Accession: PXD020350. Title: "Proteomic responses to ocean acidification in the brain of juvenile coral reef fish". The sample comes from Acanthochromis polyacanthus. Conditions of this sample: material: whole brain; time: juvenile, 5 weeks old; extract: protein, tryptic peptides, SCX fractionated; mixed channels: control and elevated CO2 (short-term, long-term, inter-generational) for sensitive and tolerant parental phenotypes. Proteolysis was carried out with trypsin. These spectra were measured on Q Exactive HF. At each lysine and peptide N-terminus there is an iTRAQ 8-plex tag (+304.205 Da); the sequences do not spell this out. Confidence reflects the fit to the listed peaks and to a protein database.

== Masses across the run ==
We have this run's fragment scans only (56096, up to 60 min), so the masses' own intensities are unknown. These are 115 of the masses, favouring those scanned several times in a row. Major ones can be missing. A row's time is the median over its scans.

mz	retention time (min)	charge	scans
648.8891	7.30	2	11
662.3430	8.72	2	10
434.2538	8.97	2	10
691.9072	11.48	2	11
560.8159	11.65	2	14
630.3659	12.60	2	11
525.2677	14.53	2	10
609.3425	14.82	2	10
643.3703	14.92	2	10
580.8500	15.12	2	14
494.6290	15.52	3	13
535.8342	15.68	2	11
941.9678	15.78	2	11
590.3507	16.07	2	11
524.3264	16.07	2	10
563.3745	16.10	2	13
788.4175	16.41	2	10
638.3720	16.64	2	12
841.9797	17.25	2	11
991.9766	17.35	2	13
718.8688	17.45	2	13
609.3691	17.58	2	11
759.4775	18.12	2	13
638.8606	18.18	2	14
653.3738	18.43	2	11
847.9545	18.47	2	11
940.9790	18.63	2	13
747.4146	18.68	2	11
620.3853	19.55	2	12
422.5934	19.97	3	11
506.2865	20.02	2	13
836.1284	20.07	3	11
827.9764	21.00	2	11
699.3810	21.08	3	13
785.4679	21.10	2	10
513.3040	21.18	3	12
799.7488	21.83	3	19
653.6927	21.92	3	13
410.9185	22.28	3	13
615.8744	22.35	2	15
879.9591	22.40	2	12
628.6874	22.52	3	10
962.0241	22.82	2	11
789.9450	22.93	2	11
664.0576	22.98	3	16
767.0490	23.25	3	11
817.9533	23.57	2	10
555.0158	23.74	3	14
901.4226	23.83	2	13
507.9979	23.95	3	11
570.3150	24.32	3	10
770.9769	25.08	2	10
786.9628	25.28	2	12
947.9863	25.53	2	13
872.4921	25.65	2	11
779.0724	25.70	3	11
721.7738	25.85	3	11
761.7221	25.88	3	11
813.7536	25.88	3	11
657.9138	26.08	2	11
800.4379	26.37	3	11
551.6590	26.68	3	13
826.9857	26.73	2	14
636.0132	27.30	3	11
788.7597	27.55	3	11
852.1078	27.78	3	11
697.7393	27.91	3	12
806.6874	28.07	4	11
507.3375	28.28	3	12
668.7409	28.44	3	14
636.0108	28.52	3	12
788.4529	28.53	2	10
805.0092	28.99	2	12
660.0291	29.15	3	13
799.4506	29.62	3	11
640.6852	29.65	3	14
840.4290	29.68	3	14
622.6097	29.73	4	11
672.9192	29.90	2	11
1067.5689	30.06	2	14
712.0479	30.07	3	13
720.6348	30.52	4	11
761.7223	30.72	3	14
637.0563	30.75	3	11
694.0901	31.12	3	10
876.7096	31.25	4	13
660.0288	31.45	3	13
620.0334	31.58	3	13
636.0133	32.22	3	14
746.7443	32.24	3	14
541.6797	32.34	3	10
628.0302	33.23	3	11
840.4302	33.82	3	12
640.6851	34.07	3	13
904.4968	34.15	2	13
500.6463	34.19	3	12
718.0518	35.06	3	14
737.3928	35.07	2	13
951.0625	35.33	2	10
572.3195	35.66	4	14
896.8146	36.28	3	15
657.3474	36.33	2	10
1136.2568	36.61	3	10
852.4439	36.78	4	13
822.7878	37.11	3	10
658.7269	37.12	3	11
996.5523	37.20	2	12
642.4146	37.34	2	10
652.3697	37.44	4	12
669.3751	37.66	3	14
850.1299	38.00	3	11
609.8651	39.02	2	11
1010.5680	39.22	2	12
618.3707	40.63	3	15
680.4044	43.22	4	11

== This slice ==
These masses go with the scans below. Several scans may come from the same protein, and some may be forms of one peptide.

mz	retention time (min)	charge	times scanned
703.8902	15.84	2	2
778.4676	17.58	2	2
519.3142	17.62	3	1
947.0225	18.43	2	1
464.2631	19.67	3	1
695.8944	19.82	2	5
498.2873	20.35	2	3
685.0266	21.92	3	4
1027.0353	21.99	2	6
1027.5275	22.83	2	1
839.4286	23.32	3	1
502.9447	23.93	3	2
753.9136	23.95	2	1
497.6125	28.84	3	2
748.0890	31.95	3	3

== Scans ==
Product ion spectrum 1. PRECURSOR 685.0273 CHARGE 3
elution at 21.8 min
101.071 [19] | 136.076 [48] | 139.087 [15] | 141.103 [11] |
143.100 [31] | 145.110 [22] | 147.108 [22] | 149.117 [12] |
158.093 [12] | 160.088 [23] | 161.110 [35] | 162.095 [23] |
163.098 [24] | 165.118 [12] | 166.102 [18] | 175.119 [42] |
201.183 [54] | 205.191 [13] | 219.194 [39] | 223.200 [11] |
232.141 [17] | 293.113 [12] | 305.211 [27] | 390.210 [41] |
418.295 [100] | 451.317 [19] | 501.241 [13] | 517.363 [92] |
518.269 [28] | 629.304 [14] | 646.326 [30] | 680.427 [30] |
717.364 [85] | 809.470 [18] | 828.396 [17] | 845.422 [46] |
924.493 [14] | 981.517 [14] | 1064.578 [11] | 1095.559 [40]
Annotated peaks: y1 (175.119) | y2 (232.141) | y4 (390.210) | y5 (518.269) | y6 (646.326) | y7 (717.364) | y8 (845.422) | b1 (418.295) | b2 (517.363) | b3 (680.427) | b4 (809.470) | b5 (924.493) | b6 (981.517) | b7 (1095.559) | y1-NH3 (158.093) | y5-NH3 (501.241) | y6-NH3 (629.304) | y8-NH3 (828.396) | internal-YE (293.113) | imm(Q) (101.071) | imm(Y) (136.076) | cleaved tag (305.211)
ID: LVYEDGNLQAQQGTGR 0.99

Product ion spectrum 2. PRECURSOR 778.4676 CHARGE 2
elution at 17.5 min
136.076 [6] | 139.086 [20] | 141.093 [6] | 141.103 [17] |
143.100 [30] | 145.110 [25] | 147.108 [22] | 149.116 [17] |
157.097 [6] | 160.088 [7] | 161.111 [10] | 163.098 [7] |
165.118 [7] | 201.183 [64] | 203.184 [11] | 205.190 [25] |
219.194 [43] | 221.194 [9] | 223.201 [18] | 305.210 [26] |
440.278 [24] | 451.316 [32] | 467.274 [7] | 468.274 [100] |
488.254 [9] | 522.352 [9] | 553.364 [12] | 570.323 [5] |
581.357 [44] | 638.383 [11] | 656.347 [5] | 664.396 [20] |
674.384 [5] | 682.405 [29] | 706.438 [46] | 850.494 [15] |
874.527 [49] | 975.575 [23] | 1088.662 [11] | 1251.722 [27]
Annotated peaks: y1 (451.316) | y2 (522.352) | y4 (706.438) | y6 (874.527) | y7 (975.575) | y8 (1088.662) | b1 (468.274) | b2 (581.357) | b3 (682.405) | b5 (850.494) | b3-H2O (664.396) | a1 (440.278) | a2 (553.364) | imm(Y) (136.076) | cleaved tag (305.210)
ID: YITPAPSAK 0.99

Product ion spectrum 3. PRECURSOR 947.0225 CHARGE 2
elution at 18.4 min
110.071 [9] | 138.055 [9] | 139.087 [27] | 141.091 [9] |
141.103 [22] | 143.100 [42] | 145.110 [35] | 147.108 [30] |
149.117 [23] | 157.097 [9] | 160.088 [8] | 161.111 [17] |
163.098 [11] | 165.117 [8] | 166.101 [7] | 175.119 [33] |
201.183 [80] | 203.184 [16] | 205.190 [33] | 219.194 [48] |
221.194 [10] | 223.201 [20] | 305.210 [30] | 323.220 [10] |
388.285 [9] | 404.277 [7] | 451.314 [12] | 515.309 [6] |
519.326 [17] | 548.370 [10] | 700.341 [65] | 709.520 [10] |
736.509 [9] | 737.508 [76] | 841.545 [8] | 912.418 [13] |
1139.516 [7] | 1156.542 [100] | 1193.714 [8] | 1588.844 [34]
Annotated peaks: y1 (175.119) | y5 (700.341) | y7 (912.418) | y9 (1156.542) | b1 (737.508) | b5 (1193.714) | y9-NH3 (1139.516) | a1 (709.520)
ID: KPFPDYAYQR 0.90

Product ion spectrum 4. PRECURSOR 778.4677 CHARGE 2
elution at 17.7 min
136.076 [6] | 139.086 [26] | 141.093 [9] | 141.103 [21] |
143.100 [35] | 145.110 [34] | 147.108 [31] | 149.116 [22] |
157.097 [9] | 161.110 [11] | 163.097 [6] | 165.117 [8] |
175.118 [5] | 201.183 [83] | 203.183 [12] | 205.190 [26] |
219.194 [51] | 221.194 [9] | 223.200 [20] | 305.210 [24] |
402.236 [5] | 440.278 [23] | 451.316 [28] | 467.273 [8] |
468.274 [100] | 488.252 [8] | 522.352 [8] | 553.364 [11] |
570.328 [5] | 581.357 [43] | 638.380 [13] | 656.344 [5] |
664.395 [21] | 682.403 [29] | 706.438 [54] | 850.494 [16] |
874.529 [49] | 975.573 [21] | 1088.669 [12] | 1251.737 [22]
The same precursor as scan 2 and at about the same time. The peaks in common include scan 2's b2, b3, b5, y1, y2, y4, y6 and y7.
Annotated peaks: y1 (451.316) | y2 (522.352) | y4 (706.438) | y6 (874.529) | y7 (975.573) | b1 (468.274) | b2 (581.357) | b3 (682.403) | b5 (850.494) | b3-H2O (664.395) | a1 (440.278) | a2 (553.364) | imm(Y) (136.076) | cleaved tag (305.210)
ID: YITPAPSAK 0.99

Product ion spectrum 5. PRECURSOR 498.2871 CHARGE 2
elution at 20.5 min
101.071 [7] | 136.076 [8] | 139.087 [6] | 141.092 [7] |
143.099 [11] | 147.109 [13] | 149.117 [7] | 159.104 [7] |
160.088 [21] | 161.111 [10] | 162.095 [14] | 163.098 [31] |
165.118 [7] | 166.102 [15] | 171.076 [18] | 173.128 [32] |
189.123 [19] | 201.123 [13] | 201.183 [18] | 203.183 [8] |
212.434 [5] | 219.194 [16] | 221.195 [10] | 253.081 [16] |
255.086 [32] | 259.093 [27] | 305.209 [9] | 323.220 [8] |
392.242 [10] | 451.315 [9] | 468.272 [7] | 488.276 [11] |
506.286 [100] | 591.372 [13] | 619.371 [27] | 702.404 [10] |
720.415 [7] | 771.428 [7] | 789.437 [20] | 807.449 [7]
Annotated peaks: y2 (189.123) | b1 (392.242) | b2 (506.286) | b3 (619.371) | b4 (720.415) | b5 (807.449) | b2-H2O (488.276) | b4-H2O (702.404) | b5-H2O (789.437) | a3 (591.372) | cleaved tag (305.209)
ID: SNITSLG 0.99

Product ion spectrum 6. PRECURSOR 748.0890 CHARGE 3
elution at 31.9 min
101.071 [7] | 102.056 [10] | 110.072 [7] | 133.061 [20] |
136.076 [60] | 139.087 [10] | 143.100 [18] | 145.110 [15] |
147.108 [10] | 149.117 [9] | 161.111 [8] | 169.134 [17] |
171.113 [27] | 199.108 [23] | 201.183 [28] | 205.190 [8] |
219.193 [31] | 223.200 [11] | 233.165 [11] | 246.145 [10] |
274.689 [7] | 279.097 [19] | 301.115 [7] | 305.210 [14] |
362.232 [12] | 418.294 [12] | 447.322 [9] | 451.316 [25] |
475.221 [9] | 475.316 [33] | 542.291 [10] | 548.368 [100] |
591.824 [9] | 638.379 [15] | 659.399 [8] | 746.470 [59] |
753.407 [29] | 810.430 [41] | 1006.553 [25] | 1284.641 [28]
Annotated peaks: y1 (451.316) | y2 (548.368) | y2^2 (274.689) | y4 (746.470) | b1 (362.232) | b2 (475.316) | b3 (638.379) | b4 (753.407) | b5 (810.430) | b7 (1006.553) | b9 (1284.641) | y9-H2O^2 (659.399) | a2 (447.322) | internal-PT-CO (171.113) | internal-PT (199.108) | internal-YD (279.097) | internal-PVYD (475.221) | imm(Y) (136.076) | cleaved tag (305.210)
ID: GIYDGPVYDVIPTPK 0.99

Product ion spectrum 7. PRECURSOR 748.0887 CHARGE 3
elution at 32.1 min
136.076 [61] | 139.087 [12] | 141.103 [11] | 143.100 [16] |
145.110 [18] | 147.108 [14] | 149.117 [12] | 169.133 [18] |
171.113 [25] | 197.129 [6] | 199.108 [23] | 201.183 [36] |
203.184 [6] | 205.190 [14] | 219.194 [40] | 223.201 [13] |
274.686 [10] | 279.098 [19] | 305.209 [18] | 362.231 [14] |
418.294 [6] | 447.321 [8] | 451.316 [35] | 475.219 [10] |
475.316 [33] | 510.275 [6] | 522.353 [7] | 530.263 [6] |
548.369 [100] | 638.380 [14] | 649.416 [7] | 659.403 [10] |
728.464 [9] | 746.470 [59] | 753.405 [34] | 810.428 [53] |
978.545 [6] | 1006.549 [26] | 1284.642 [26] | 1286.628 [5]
The same precursor as scan 6 and at about the same time. Shared peaks include that scan's b4, b5, b7, b9, y1, y2, y2^2 and y4.
Annotated peaks: y1 (451.316) | y2 (548.369) | y2^2 (274.686) | y3 (649.416) | y4 (746.470) | b1 (362.231) | b2 (475.316) | b3 (638.380) | b4 (753.405) | b5 (810.428) | b7 (1006.549) | b9 (1284.642) | y4-H2O (728.464) | a2 (447.321) | internal-PV-CO (169.133) | internal-PT-CO (171.113) | internal-PV (197.129) | internal-PT (199.108) | internal-YD (279.098) | internal-PVYD (475.219) | imm(Y) (136.076) | cleaved tag (305.209)
ID: GIYDGPVYDVIPTPK 0.99

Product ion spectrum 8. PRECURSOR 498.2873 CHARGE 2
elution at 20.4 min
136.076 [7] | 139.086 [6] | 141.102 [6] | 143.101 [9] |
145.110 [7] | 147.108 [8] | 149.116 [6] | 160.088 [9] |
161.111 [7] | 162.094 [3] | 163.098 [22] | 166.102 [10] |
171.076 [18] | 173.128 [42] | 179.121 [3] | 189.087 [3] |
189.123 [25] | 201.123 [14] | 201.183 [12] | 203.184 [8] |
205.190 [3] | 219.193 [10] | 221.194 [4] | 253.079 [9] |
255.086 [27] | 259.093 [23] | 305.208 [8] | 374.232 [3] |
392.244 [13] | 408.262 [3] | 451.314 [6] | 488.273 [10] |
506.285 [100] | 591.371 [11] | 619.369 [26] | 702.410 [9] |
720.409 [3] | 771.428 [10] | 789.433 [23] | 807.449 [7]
The same precursor as scan 5 and at about the same time. Recurring here: scan 5's b1, b2, b3, b5 and y2.
Annotated peaks: y2 (189.123) | b1 (392.244) | b2 (506.285) | b3 (619.369) | b5 (807.449) | b2-H2O (488.273) | b4-H2O (702.410) | b5-H2O (789.433) | a3 (591.371) | internal-TS-H2O (171.076) | internal-SL-CO (173.128) | internal-TS (189.087) | internal-SL (201.123)
ID: SNITSLG 0.99

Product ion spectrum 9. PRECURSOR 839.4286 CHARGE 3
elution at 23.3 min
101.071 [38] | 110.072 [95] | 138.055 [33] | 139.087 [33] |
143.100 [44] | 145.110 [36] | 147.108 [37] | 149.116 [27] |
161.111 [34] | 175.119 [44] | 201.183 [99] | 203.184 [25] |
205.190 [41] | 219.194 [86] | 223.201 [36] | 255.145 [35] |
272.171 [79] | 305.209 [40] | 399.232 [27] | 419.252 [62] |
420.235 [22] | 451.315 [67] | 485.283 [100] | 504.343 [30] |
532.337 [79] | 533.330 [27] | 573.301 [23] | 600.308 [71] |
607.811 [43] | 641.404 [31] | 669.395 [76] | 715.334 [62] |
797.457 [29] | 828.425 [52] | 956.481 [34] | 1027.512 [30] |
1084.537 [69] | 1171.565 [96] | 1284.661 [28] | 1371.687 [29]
Annotated peaks: y1 (175.119) | y2 (272.171) | y4 (485.283) | y5 (600.308) | y6 (715.334) | y7 (828.425) | y8 (956.481) | y9 (1027.512) | y10 (1084.537) | y11 (1171.565) | y12 (1284.661) | y13 (1371.687) | b1 (419.252) | b2 (532.337) | b3 (669.395) | b4 (797.457) | b4^2 (399.232) | b7^2 (573.301) | y2-NH3 (255.145) | b8-H2O^2 (607.811) | a2 (504.343) | a3 (641.404) | imm(Q) (101.071) | imm(H) (110.072)
ID: NLHQSNFSLSGAQIDDNVPR 0.99

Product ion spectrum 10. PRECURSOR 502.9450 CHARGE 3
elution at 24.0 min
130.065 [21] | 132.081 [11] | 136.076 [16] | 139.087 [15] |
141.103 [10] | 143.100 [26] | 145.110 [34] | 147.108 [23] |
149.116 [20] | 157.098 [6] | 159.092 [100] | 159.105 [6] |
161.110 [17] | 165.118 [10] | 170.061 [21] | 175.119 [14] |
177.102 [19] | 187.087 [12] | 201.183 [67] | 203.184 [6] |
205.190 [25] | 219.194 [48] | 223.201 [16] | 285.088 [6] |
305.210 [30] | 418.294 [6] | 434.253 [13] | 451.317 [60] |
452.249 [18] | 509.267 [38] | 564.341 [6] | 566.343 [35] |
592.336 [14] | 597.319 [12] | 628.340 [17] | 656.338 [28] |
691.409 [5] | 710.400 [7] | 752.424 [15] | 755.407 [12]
Annotated peaks: y1 (451.317) | y2 (566.343) | y3 (752.424) | b1 (452.249) | b2 (509.267) | b3 (656.338) | b4 (755.407) | b3-CH4SO (592.336) | b4-CH4SO (691.409) | a3 (628.340) | imm(W) (159.092)
ID: M[Oxidation]GFVWDK 0.99

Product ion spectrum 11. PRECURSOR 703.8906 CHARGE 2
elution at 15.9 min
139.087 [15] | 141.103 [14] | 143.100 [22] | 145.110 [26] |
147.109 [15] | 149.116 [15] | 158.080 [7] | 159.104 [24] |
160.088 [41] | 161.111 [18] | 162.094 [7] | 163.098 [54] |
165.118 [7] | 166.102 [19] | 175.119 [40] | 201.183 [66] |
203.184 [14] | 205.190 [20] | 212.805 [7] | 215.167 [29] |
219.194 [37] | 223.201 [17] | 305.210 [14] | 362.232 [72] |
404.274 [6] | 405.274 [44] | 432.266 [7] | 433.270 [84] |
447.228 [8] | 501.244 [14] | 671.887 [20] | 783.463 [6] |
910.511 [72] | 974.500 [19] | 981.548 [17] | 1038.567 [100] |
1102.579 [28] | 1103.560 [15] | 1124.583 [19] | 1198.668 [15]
Annotated peaks: y1 (175.119) | y4 (447.228) | y9 (974.500) | b1 (362.232) | b2 (433.270) | y10-CH4SO (981.548) | b6-CH4SO (783.463) | a2 (405.274) | prec-CH4SO^2 (671.887) | cleaved tag (305.210)
ID: GAPAM[Oxidation]VLSQGR 0.90

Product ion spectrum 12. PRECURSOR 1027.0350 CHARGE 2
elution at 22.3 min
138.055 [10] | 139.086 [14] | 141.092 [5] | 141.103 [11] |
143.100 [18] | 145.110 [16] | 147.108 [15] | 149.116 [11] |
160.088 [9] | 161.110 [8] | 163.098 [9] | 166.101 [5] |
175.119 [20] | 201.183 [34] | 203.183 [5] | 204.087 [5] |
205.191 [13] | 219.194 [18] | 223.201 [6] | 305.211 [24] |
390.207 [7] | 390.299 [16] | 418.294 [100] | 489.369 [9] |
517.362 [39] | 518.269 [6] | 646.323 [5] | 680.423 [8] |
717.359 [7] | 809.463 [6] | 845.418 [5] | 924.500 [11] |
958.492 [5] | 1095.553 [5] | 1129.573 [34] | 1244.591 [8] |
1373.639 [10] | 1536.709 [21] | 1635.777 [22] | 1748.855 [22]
Same neutral mass as scan 1, in a different charge state and at about the same time. Shared peaks include scan 1's b5, b7, y1, y4, y5, y6, y7 and y8.
Annotated peaks: y1 (175.119) | y4 (390.207) | y5 (518.269) | y6 (646.323) | y7 (717.359) | y8 (845.418) | y9 (958.492) | y11 (1129.573) | y12 (1244.591) | y13 (1373.639) | y14 (1536.709) | y15 (1635.777) | b1 (418.294) | b2 (517.362) | b3 (680.423) | b4 (809.463) | b5 (924.500) | b7 (1095.553) | a1 (390.299) | a2 (489.369) | cleaved tag (305.211)
ID: LVYEDGNLQAQQGTGR 0.99

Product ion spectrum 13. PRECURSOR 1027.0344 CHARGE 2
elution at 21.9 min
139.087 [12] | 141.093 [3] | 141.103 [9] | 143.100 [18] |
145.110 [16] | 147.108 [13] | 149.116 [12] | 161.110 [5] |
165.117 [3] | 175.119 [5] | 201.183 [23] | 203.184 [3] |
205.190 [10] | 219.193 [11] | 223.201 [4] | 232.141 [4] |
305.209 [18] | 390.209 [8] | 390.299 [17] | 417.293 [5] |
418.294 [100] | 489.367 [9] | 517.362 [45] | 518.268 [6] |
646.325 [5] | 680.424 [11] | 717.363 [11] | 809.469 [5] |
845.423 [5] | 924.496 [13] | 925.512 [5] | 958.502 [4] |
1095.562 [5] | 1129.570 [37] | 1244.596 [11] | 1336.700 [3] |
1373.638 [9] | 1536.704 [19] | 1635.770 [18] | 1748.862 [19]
The same precursor as scan 12 and at about the same time. Shared peaks include that scan's y7, y8, y9, y11, y12, y13, y14 and y15.
Annotated peaks: y1 (175.119) | y2 (232.141) | y4 (390.209) | y5 (518.268) | y6 (646.325) | y7 (717.363) | y8 (845.423) | y9 (958.502) | y11 (1129.570) | y12 (1244.596) | y13 (1373.638) | y14 (1536.704) | y15 (1635.770) | b1 (418.294) | b2 (517.362) | b3 (680.424) | b4 (809.469) | b5 (924.496) | b7 (1095.562) | b9 (1336.700) | a1 (390.299) | a2 (489.367) | cleaved tag (305.209)
ID: LVYEDGNLQAQQGTGR 0.99

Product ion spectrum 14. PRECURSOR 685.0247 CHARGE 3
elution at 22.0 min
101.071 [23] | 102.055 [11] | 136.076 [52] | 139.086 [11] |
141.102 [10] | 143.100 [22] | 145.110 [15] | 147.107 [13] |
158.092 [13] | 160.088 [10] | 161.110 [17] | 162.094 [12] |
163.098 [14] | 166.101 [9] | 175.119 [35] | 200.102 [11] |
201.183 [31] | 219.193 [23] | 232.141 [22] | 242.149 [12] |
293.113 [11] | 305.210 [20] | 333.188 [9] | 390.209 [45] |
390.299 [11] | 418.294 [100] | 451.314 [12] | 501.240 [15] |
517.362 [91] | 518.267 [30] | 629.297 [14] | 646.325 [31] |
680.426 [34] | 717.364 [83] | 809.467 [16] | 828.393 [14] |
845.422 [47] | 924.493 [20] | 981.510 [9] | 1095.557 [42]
Same neutral mass as scan 13, in a different charge state and at about the same time. Shared peaks include that scan's b7, y1, y2, y4, y5, y6, y7 and y8.
Annotated peaks: y1 (175.119) | y2 (232.141) | y3 (333.188) | y4 (390.209) | y5 (518.267) | y6 (646.325) | y7 (717.364) | y8 (845.422) | b1 (418.294) | b2 (517.362) | b3 (680.426) | b4 (809.467) | b5 (924.493) | b6 (981.510) | b7 (1095.557) | y1-NH3 (158.092) | y5-NH3 (501.240) | y6-NH3 (629.297) | y8-NH3 (828.393) | a1 (390.299) | internal-QA (200.102) | internal-LQ (242.149) | internal-YE (293.113) | imm(Q) (101.071) | imm(E) (102.055) | imm(Y) (136.076) | cleaved tag (305.210)
ID: LVYEDGNLQAQQGTGR 0.99

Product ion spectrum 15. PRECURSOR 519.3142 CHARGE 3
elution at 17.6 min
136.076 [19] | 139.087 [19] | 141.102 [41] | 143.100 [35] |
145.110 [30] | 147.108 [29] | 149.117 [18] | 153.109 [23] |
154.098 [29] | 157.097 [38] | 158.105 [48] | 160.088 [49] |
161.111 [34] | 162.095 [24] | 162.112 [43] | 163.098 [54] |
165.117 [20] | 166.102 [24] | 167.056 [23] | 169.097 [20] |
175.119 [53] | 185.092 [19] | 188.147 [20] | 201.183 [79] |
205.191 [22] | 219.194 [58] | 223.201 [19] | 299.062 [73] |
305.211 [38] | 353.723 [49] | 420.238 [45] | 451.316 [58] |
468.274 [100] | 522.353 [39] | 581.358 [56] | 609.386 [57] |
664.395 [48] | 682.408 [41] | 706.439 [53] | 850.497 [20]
Same neutral mass as scan 4, at another charge and at about the same time. Shared peaks include that scan's b1, b2, b3, b5, y1, y2 and y4.
Annotated peaks: y1 (451.316) | y2 (522.353) | y3 (609.386) | y4 (706.439) | y4^2 (353.723) | b1 (468.274) | b2 (581.358) | b3 (682.408) | b5 (850.497) | b3-H2O (664.395) | imm(Y) (136.076) | cleaved tag (305.211)
ID: YITPAPSAK 0.99

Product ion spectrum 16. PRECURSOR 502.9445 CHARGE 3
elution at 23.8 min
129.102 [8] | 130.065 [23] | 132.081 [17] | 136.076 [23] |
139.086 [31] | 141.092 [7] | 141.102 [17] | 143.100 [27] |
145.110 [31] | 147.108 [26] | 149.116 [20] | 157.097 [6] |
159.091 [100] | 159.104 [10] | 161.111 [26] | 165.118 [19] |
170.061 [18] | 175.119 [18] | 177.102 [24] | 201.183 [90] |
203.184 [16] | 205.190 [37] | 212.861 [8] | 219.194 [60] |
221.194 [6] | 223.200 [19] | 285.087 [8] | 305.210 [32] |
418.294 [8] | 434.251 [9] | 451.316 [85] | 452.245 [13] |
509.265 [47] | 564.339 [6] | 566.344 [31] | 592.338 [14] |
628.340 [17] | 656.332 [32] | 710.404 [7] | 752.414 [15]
Same precursor as scan 10 and at about the same time. The peaks in common include that scan's b1, b2, b3, y1, y2 and y3.
Annotated peaks: y1 (451.316) | y2 (566.344) | y3 (752.414) | b1 (452.245) | b2 (509.265) | b3 (656.332) | b3-CH4SO (592.338) | a3 (628.340) | imm(W) (159.091) | cleaved tag (305.210)
ID: M[Oxidation]GFVWDK 0.99

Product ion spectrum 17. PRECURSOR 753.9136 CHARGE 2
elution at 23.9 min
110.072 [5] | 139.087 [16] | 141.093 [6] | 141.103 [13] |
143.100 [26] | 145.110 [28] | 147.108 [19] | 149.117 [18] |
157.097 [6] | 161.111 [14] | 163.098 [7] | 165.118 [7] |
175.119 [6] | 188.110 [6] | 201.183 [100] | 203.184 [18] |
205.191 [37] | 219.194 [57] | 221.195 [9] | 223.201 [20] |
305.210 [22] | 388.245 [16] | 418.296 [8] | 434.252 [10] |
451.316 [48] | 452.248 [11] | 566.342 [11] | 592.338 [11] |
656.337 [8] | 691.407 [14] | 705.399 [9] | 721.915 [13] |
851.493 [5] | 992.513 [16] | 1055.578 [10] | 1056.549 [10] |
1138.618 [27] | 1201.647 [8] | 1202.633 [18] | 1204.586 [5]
Same neutral mass as scan 10, at another charge and at about the same time. Recurring here: scan 10's b1, b3, y1 and y2.
Annotated peaks: y1 (451.316) | y2 (566.342) | y4 (851.493) | y6 (1055.578) | b1 (452.248) | b3 (656.337) | b3-CH4SO (592.338) | b4-CH4SO (691.407) | b6-CH4SO (992.513) | prec-CH4SO^2 (721.915) | cleaved tag (305.210)
ID: M[Oxidation]GFVWDK 0.90

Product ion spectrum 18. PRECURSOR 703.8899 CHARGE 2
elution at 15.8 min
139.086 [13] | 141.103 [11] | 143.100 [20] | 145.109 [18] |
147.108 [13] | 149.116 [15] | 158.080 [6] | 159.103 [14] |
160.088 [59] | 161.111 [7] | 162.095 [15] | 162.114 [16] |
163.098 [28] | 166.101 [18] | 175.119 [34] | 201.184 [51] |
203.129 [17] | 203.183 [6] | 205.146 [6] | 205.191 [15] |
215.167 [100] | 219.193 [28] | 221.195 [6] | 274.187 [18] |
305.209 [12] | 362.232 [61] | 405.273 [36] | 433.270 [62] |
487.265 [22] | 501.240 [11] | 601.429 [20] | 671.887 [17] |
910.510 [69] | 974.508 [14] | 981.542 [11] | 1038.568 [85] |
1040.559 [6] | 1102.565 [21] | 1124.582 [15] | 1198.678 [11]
The same precursor as scan 11 and at about the same time. Recurring here: that scan's b1, b2, y1 and y9.
Annotated peaks: y1 (175.119) | y9 (974.508) | b1 (362.232) | b2 (433.270) | y9-CH4SO (910.510) | y10-CH4SO (981.542) | a2 (405.273) | prec-CH4SO^2 (671.887)
ID: GAPAM[Oxidation]VLSQGR 0.90

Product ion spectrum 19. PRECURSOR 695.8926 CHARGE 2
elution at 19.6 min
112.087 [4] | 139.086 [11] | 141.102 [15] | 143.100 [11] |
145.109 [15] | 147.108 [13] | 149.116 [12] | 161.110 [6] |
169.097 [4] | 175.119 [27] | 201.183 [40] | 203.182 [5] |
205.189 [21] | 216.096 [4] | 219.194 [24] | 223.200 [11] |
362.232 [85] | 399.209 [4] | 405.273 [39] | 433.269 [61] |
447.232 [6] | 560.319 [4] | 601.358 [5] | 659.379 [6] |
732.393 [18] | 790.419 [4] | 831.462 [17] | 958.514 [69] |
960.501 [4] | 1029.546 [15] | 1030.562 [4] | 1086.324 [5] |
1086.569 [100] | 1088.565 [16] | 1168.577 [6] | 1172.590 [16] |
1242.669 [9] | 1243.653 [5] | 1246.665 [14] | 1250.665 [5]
Compared with scan 18, the neutral mass is about 15.99 Da lighter. Recurring here: scan 18's b1, b2 and y1. Moved by the same mass: that scan's y9 to 958.514.
Annotated peaks: y1 (175.119) | y4 (447.232) | y5 (560.319) | y6 (659.379) | y7 (790.419) | y9 (958.514) | y10 (1029.546) | b1 (362.232) | b2 (433.269) | b4 (601.358) | b5 (732.393) | b6 (831.462) | a2 (405.273) | internal-AP-CO (141.102) | internal-AP (169.097) | internal-SQ (216.096) | imm(R-NH3) (112.087)
ID: GAPAMVLSQGR 0.99

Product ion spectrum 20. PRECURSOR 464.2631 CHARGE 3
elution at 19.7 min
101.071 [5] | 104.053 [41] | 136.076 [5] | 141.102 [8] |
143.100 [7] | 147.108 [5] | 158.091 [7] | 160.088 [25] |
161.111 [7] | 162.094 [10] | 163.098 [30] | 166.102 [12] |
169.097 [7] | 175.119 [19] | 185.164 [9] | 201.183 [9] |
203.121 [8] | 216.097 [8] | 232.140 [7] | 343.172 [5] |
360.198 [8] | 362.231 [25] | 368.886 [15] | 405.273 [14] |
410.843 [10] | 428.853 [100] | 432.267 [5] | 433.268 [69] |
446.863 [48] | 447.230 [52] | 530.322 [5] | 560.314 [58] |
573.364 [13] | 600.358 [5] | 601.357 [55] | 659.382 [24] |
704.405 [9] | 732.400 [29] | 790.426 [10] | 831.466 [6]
Same neutral mass as scan 19, at another charge and at about the same time. Recurring here: scan 19's b4, b5, b6, y1, y4, y5, y6 and y7.
Annotated peaks: y1 (175.119) | y2 (232.140) | y3 (360.198) | y4 (447.230) | y5 (560.314) | y6 (659.382) | y7 (790.426) | b1 (362.231) | b2 (433.268) | b3 (530.322) | b4 (601.357) | b5 (732.400) | b6 (831.466) | y1-NH3 (158.091) | y3-NH3 (343.172) | a2 (405.273) | a4 (573.364) | a5 (704.405) | internal-AP-CO (141.102) | internal-AP (169.097) | internal-SQ (216.097) | imm(Q) (101.071) | imm(M) (104.053)
ID: GAPAMVLSQGR 0.99

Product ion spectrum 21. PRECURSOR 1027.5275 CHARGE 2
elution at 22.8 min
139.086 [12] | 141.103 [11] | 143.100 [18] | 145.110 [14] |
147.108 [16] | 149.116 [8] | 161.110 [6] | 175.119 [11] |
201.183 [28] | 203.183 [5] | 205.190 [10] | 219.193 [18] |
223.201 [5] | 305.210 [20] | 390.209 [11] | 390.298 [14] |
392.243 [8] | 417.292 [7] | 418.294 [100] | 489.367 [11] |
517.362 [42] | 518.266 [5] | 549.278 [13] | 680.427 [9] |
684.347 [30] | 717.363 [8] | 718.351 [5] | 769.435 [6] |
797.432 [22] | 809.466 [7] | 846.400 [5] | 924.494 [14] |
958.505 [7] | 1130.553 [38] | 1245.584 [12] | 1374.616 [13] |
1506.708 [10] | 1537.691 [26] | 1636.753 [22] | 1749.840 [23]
Relative to scan 1, this peptide measures about 0.98 Da heavier. Shared peaks include scan 1's b2, b3, b4, b5, y1, y4, y5 and y7.
Annotated peaks: y1 (175.119) | y4 (390.209) | y5 (518.266) | y7 (717.363) | y9 (958.505) | y11 (1130.553) | y12 (1245.584) | y13 (1374.616) | y14 (1537.691) | y15 (1636.753) | b1 (418.294) | b2 (517.362) | b3 (680.427) | b4 (809.466) | b5 (924.494) | a1 (390.298) | a2 (489.367) | cleaved tag (305.210)
ID: LVYEDGN[Deamidated]LQAQQGTGR 0.55; LVYEDGNLQ[Deamidated]AQQGTGR 0.30; LVYEDGNLQAQ[Deamidated]QGTGR 0.15

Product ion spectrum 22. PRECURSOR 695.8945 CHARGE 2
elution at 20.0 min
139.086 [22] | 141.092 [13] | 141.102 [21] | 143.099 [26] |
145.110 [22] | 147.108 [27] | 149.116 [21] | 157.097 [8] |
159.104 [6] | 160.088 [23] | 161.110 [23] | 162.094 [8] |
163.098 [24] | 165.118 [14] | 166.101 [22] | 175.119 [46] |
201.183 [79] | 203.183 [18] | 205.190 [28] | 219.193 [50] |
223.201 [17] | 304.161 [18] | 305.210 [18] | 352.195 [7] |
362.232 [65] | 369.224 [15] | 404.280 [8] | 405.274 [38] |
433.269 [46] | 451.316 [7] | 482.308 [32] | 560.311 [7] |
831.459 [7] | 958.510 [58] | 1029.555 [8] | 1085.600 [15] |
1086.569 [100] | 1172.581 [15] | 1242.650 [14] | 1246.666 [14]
The same precursor as scan 19 and at about the same time. Shared peaks include scan 19's b1, b2, b6, y1, y5, y9 and y10.
Annotated peaks: y1 (175.119) | y5 (560.311) | y9 (958.510) | y10 (1029.555) | b1 (362.232) | b2 (433.269) | b6 (831.459) | a2 (405.274) | cleaved tag (305.210)
ID: GAPAMVLSQGR 0.90

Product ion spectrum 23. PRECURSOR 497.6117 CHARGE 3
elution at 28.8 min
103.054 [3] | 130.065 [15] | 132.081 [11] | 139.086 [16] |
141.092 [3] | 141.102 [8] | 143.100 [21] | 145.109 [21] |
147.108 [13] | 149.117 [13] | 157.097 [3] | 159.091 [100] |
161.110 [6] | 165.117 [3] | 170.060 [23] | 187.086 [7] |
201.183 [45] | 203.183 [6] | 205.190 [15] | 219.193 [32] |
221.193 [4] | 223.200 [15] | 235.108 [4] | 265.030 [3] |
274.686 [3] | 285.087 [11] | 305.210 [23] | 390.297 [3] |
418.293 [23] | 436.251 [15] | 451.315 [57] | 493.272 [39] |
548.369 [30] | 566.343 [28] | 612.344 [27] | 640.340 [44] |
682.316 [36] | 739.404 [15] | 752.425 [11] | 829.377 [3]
Against scan 16, this peptide measures about 16.00 Da lighter. Recurring here: scan 16's y1, y2 and y3. Moved by the same mass: scan 16's b1 to 436.251, b2 to 493.272, b3 to 640.340.
Annotated peaks: y1 (451.315) | y2 (566.343) | y3 (752.425) | b1 (436.251) | b2 (493.272) | b3 (640.340) | b4 (739.404) | a3 (612.344) | imm(W) (159.091) | cleaved tag (305.210)
ID: MGFVWDK 0.99

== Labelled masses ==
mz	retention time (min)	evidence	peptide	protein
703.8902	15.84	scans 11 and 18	GAPAM[Oxidation]VLSQGR	Dihydropyrimidinase-related protein 1 (A0A3Q1FPB6)
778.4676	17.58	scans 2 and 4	YITPAPSAK	Dihydropyrimidinase-related protein 1 (A0A3Q1FPB6)
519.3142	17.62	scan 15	YITPAPSAK	Dihydropyrimidinase-related protein 1 (A0A3Q1FPB6)
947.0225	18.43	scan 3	KPFPDYAYQR	Dihydropyrimidinase-related protein 1 (A0A3Q1FPB6)
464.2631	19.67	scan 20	GAPAMVLSQGR	Dihydropyrimidinase-related protein 1 (A0A3Q1FPB6)
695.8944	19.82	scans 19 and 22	GAPAMVLSQGR	Dihydropyrimidinase-related protein 1 (A0A3Q1FPB6)
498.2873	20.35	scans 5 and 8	SNITSLG	Dihydropyrimidinase-related protein 1 (A0A3Q1FPB6)
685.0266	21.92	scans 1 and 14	LVYEDGNLQAQQGTGR	Dihydropyrimidinase-related protein 1 (A0A3Q1FPB6)
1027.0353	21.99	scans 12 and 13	LVYEDGNLQAQQGTGR	Dihydropyrimidinase-related protein 1 (A0A3Q1FPB6)
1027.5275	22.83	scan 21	LVYEDGN[Deamidated]LQAQQGTGR (site uncertain)	Dihydropyrimidinase-related protein 1 (A0A3Q1FPB6)
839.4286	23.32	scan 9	NLHQSNFSLSGAQIDDNVPR	Dihydropyrimidinase-related protein 1 (A0A3Q1FPB6)
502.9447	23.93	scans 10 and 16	M[Oxidation]GFVWDK	Dihydropyrimidinase-related protein 1 (A0A3Q1FPB6)
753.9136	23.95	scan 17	M[Oxidation]GFVWDK	Dihydropyrimidinase-related protein 1 (A0A3Q1FPB6)
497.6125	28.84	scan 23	MGFVWDK	Dihydropyrimidinase-related protein 1 (A0A3Q1FPB6)
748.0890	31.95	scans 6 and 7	GIYDGPVYDVIPTPK	Dihydropyrimidinase-related protein 1 (A0A3Q1FPB6)

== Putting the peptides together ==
- Scans 1, 2, 3, 4, 5, 6, 7, 8, 9, 10, 11, 12, 13, 14, 15, 16, 17, 18, 19, 20, 21, 22 and 23: 8 peptides of Dihydropyrimidinase-related protein 1 (A0A3Q1FPB6). These scans cover residues 466-472, 545-571, 576-585, 601-624, 637-656 and 670-676 of its 676 residues.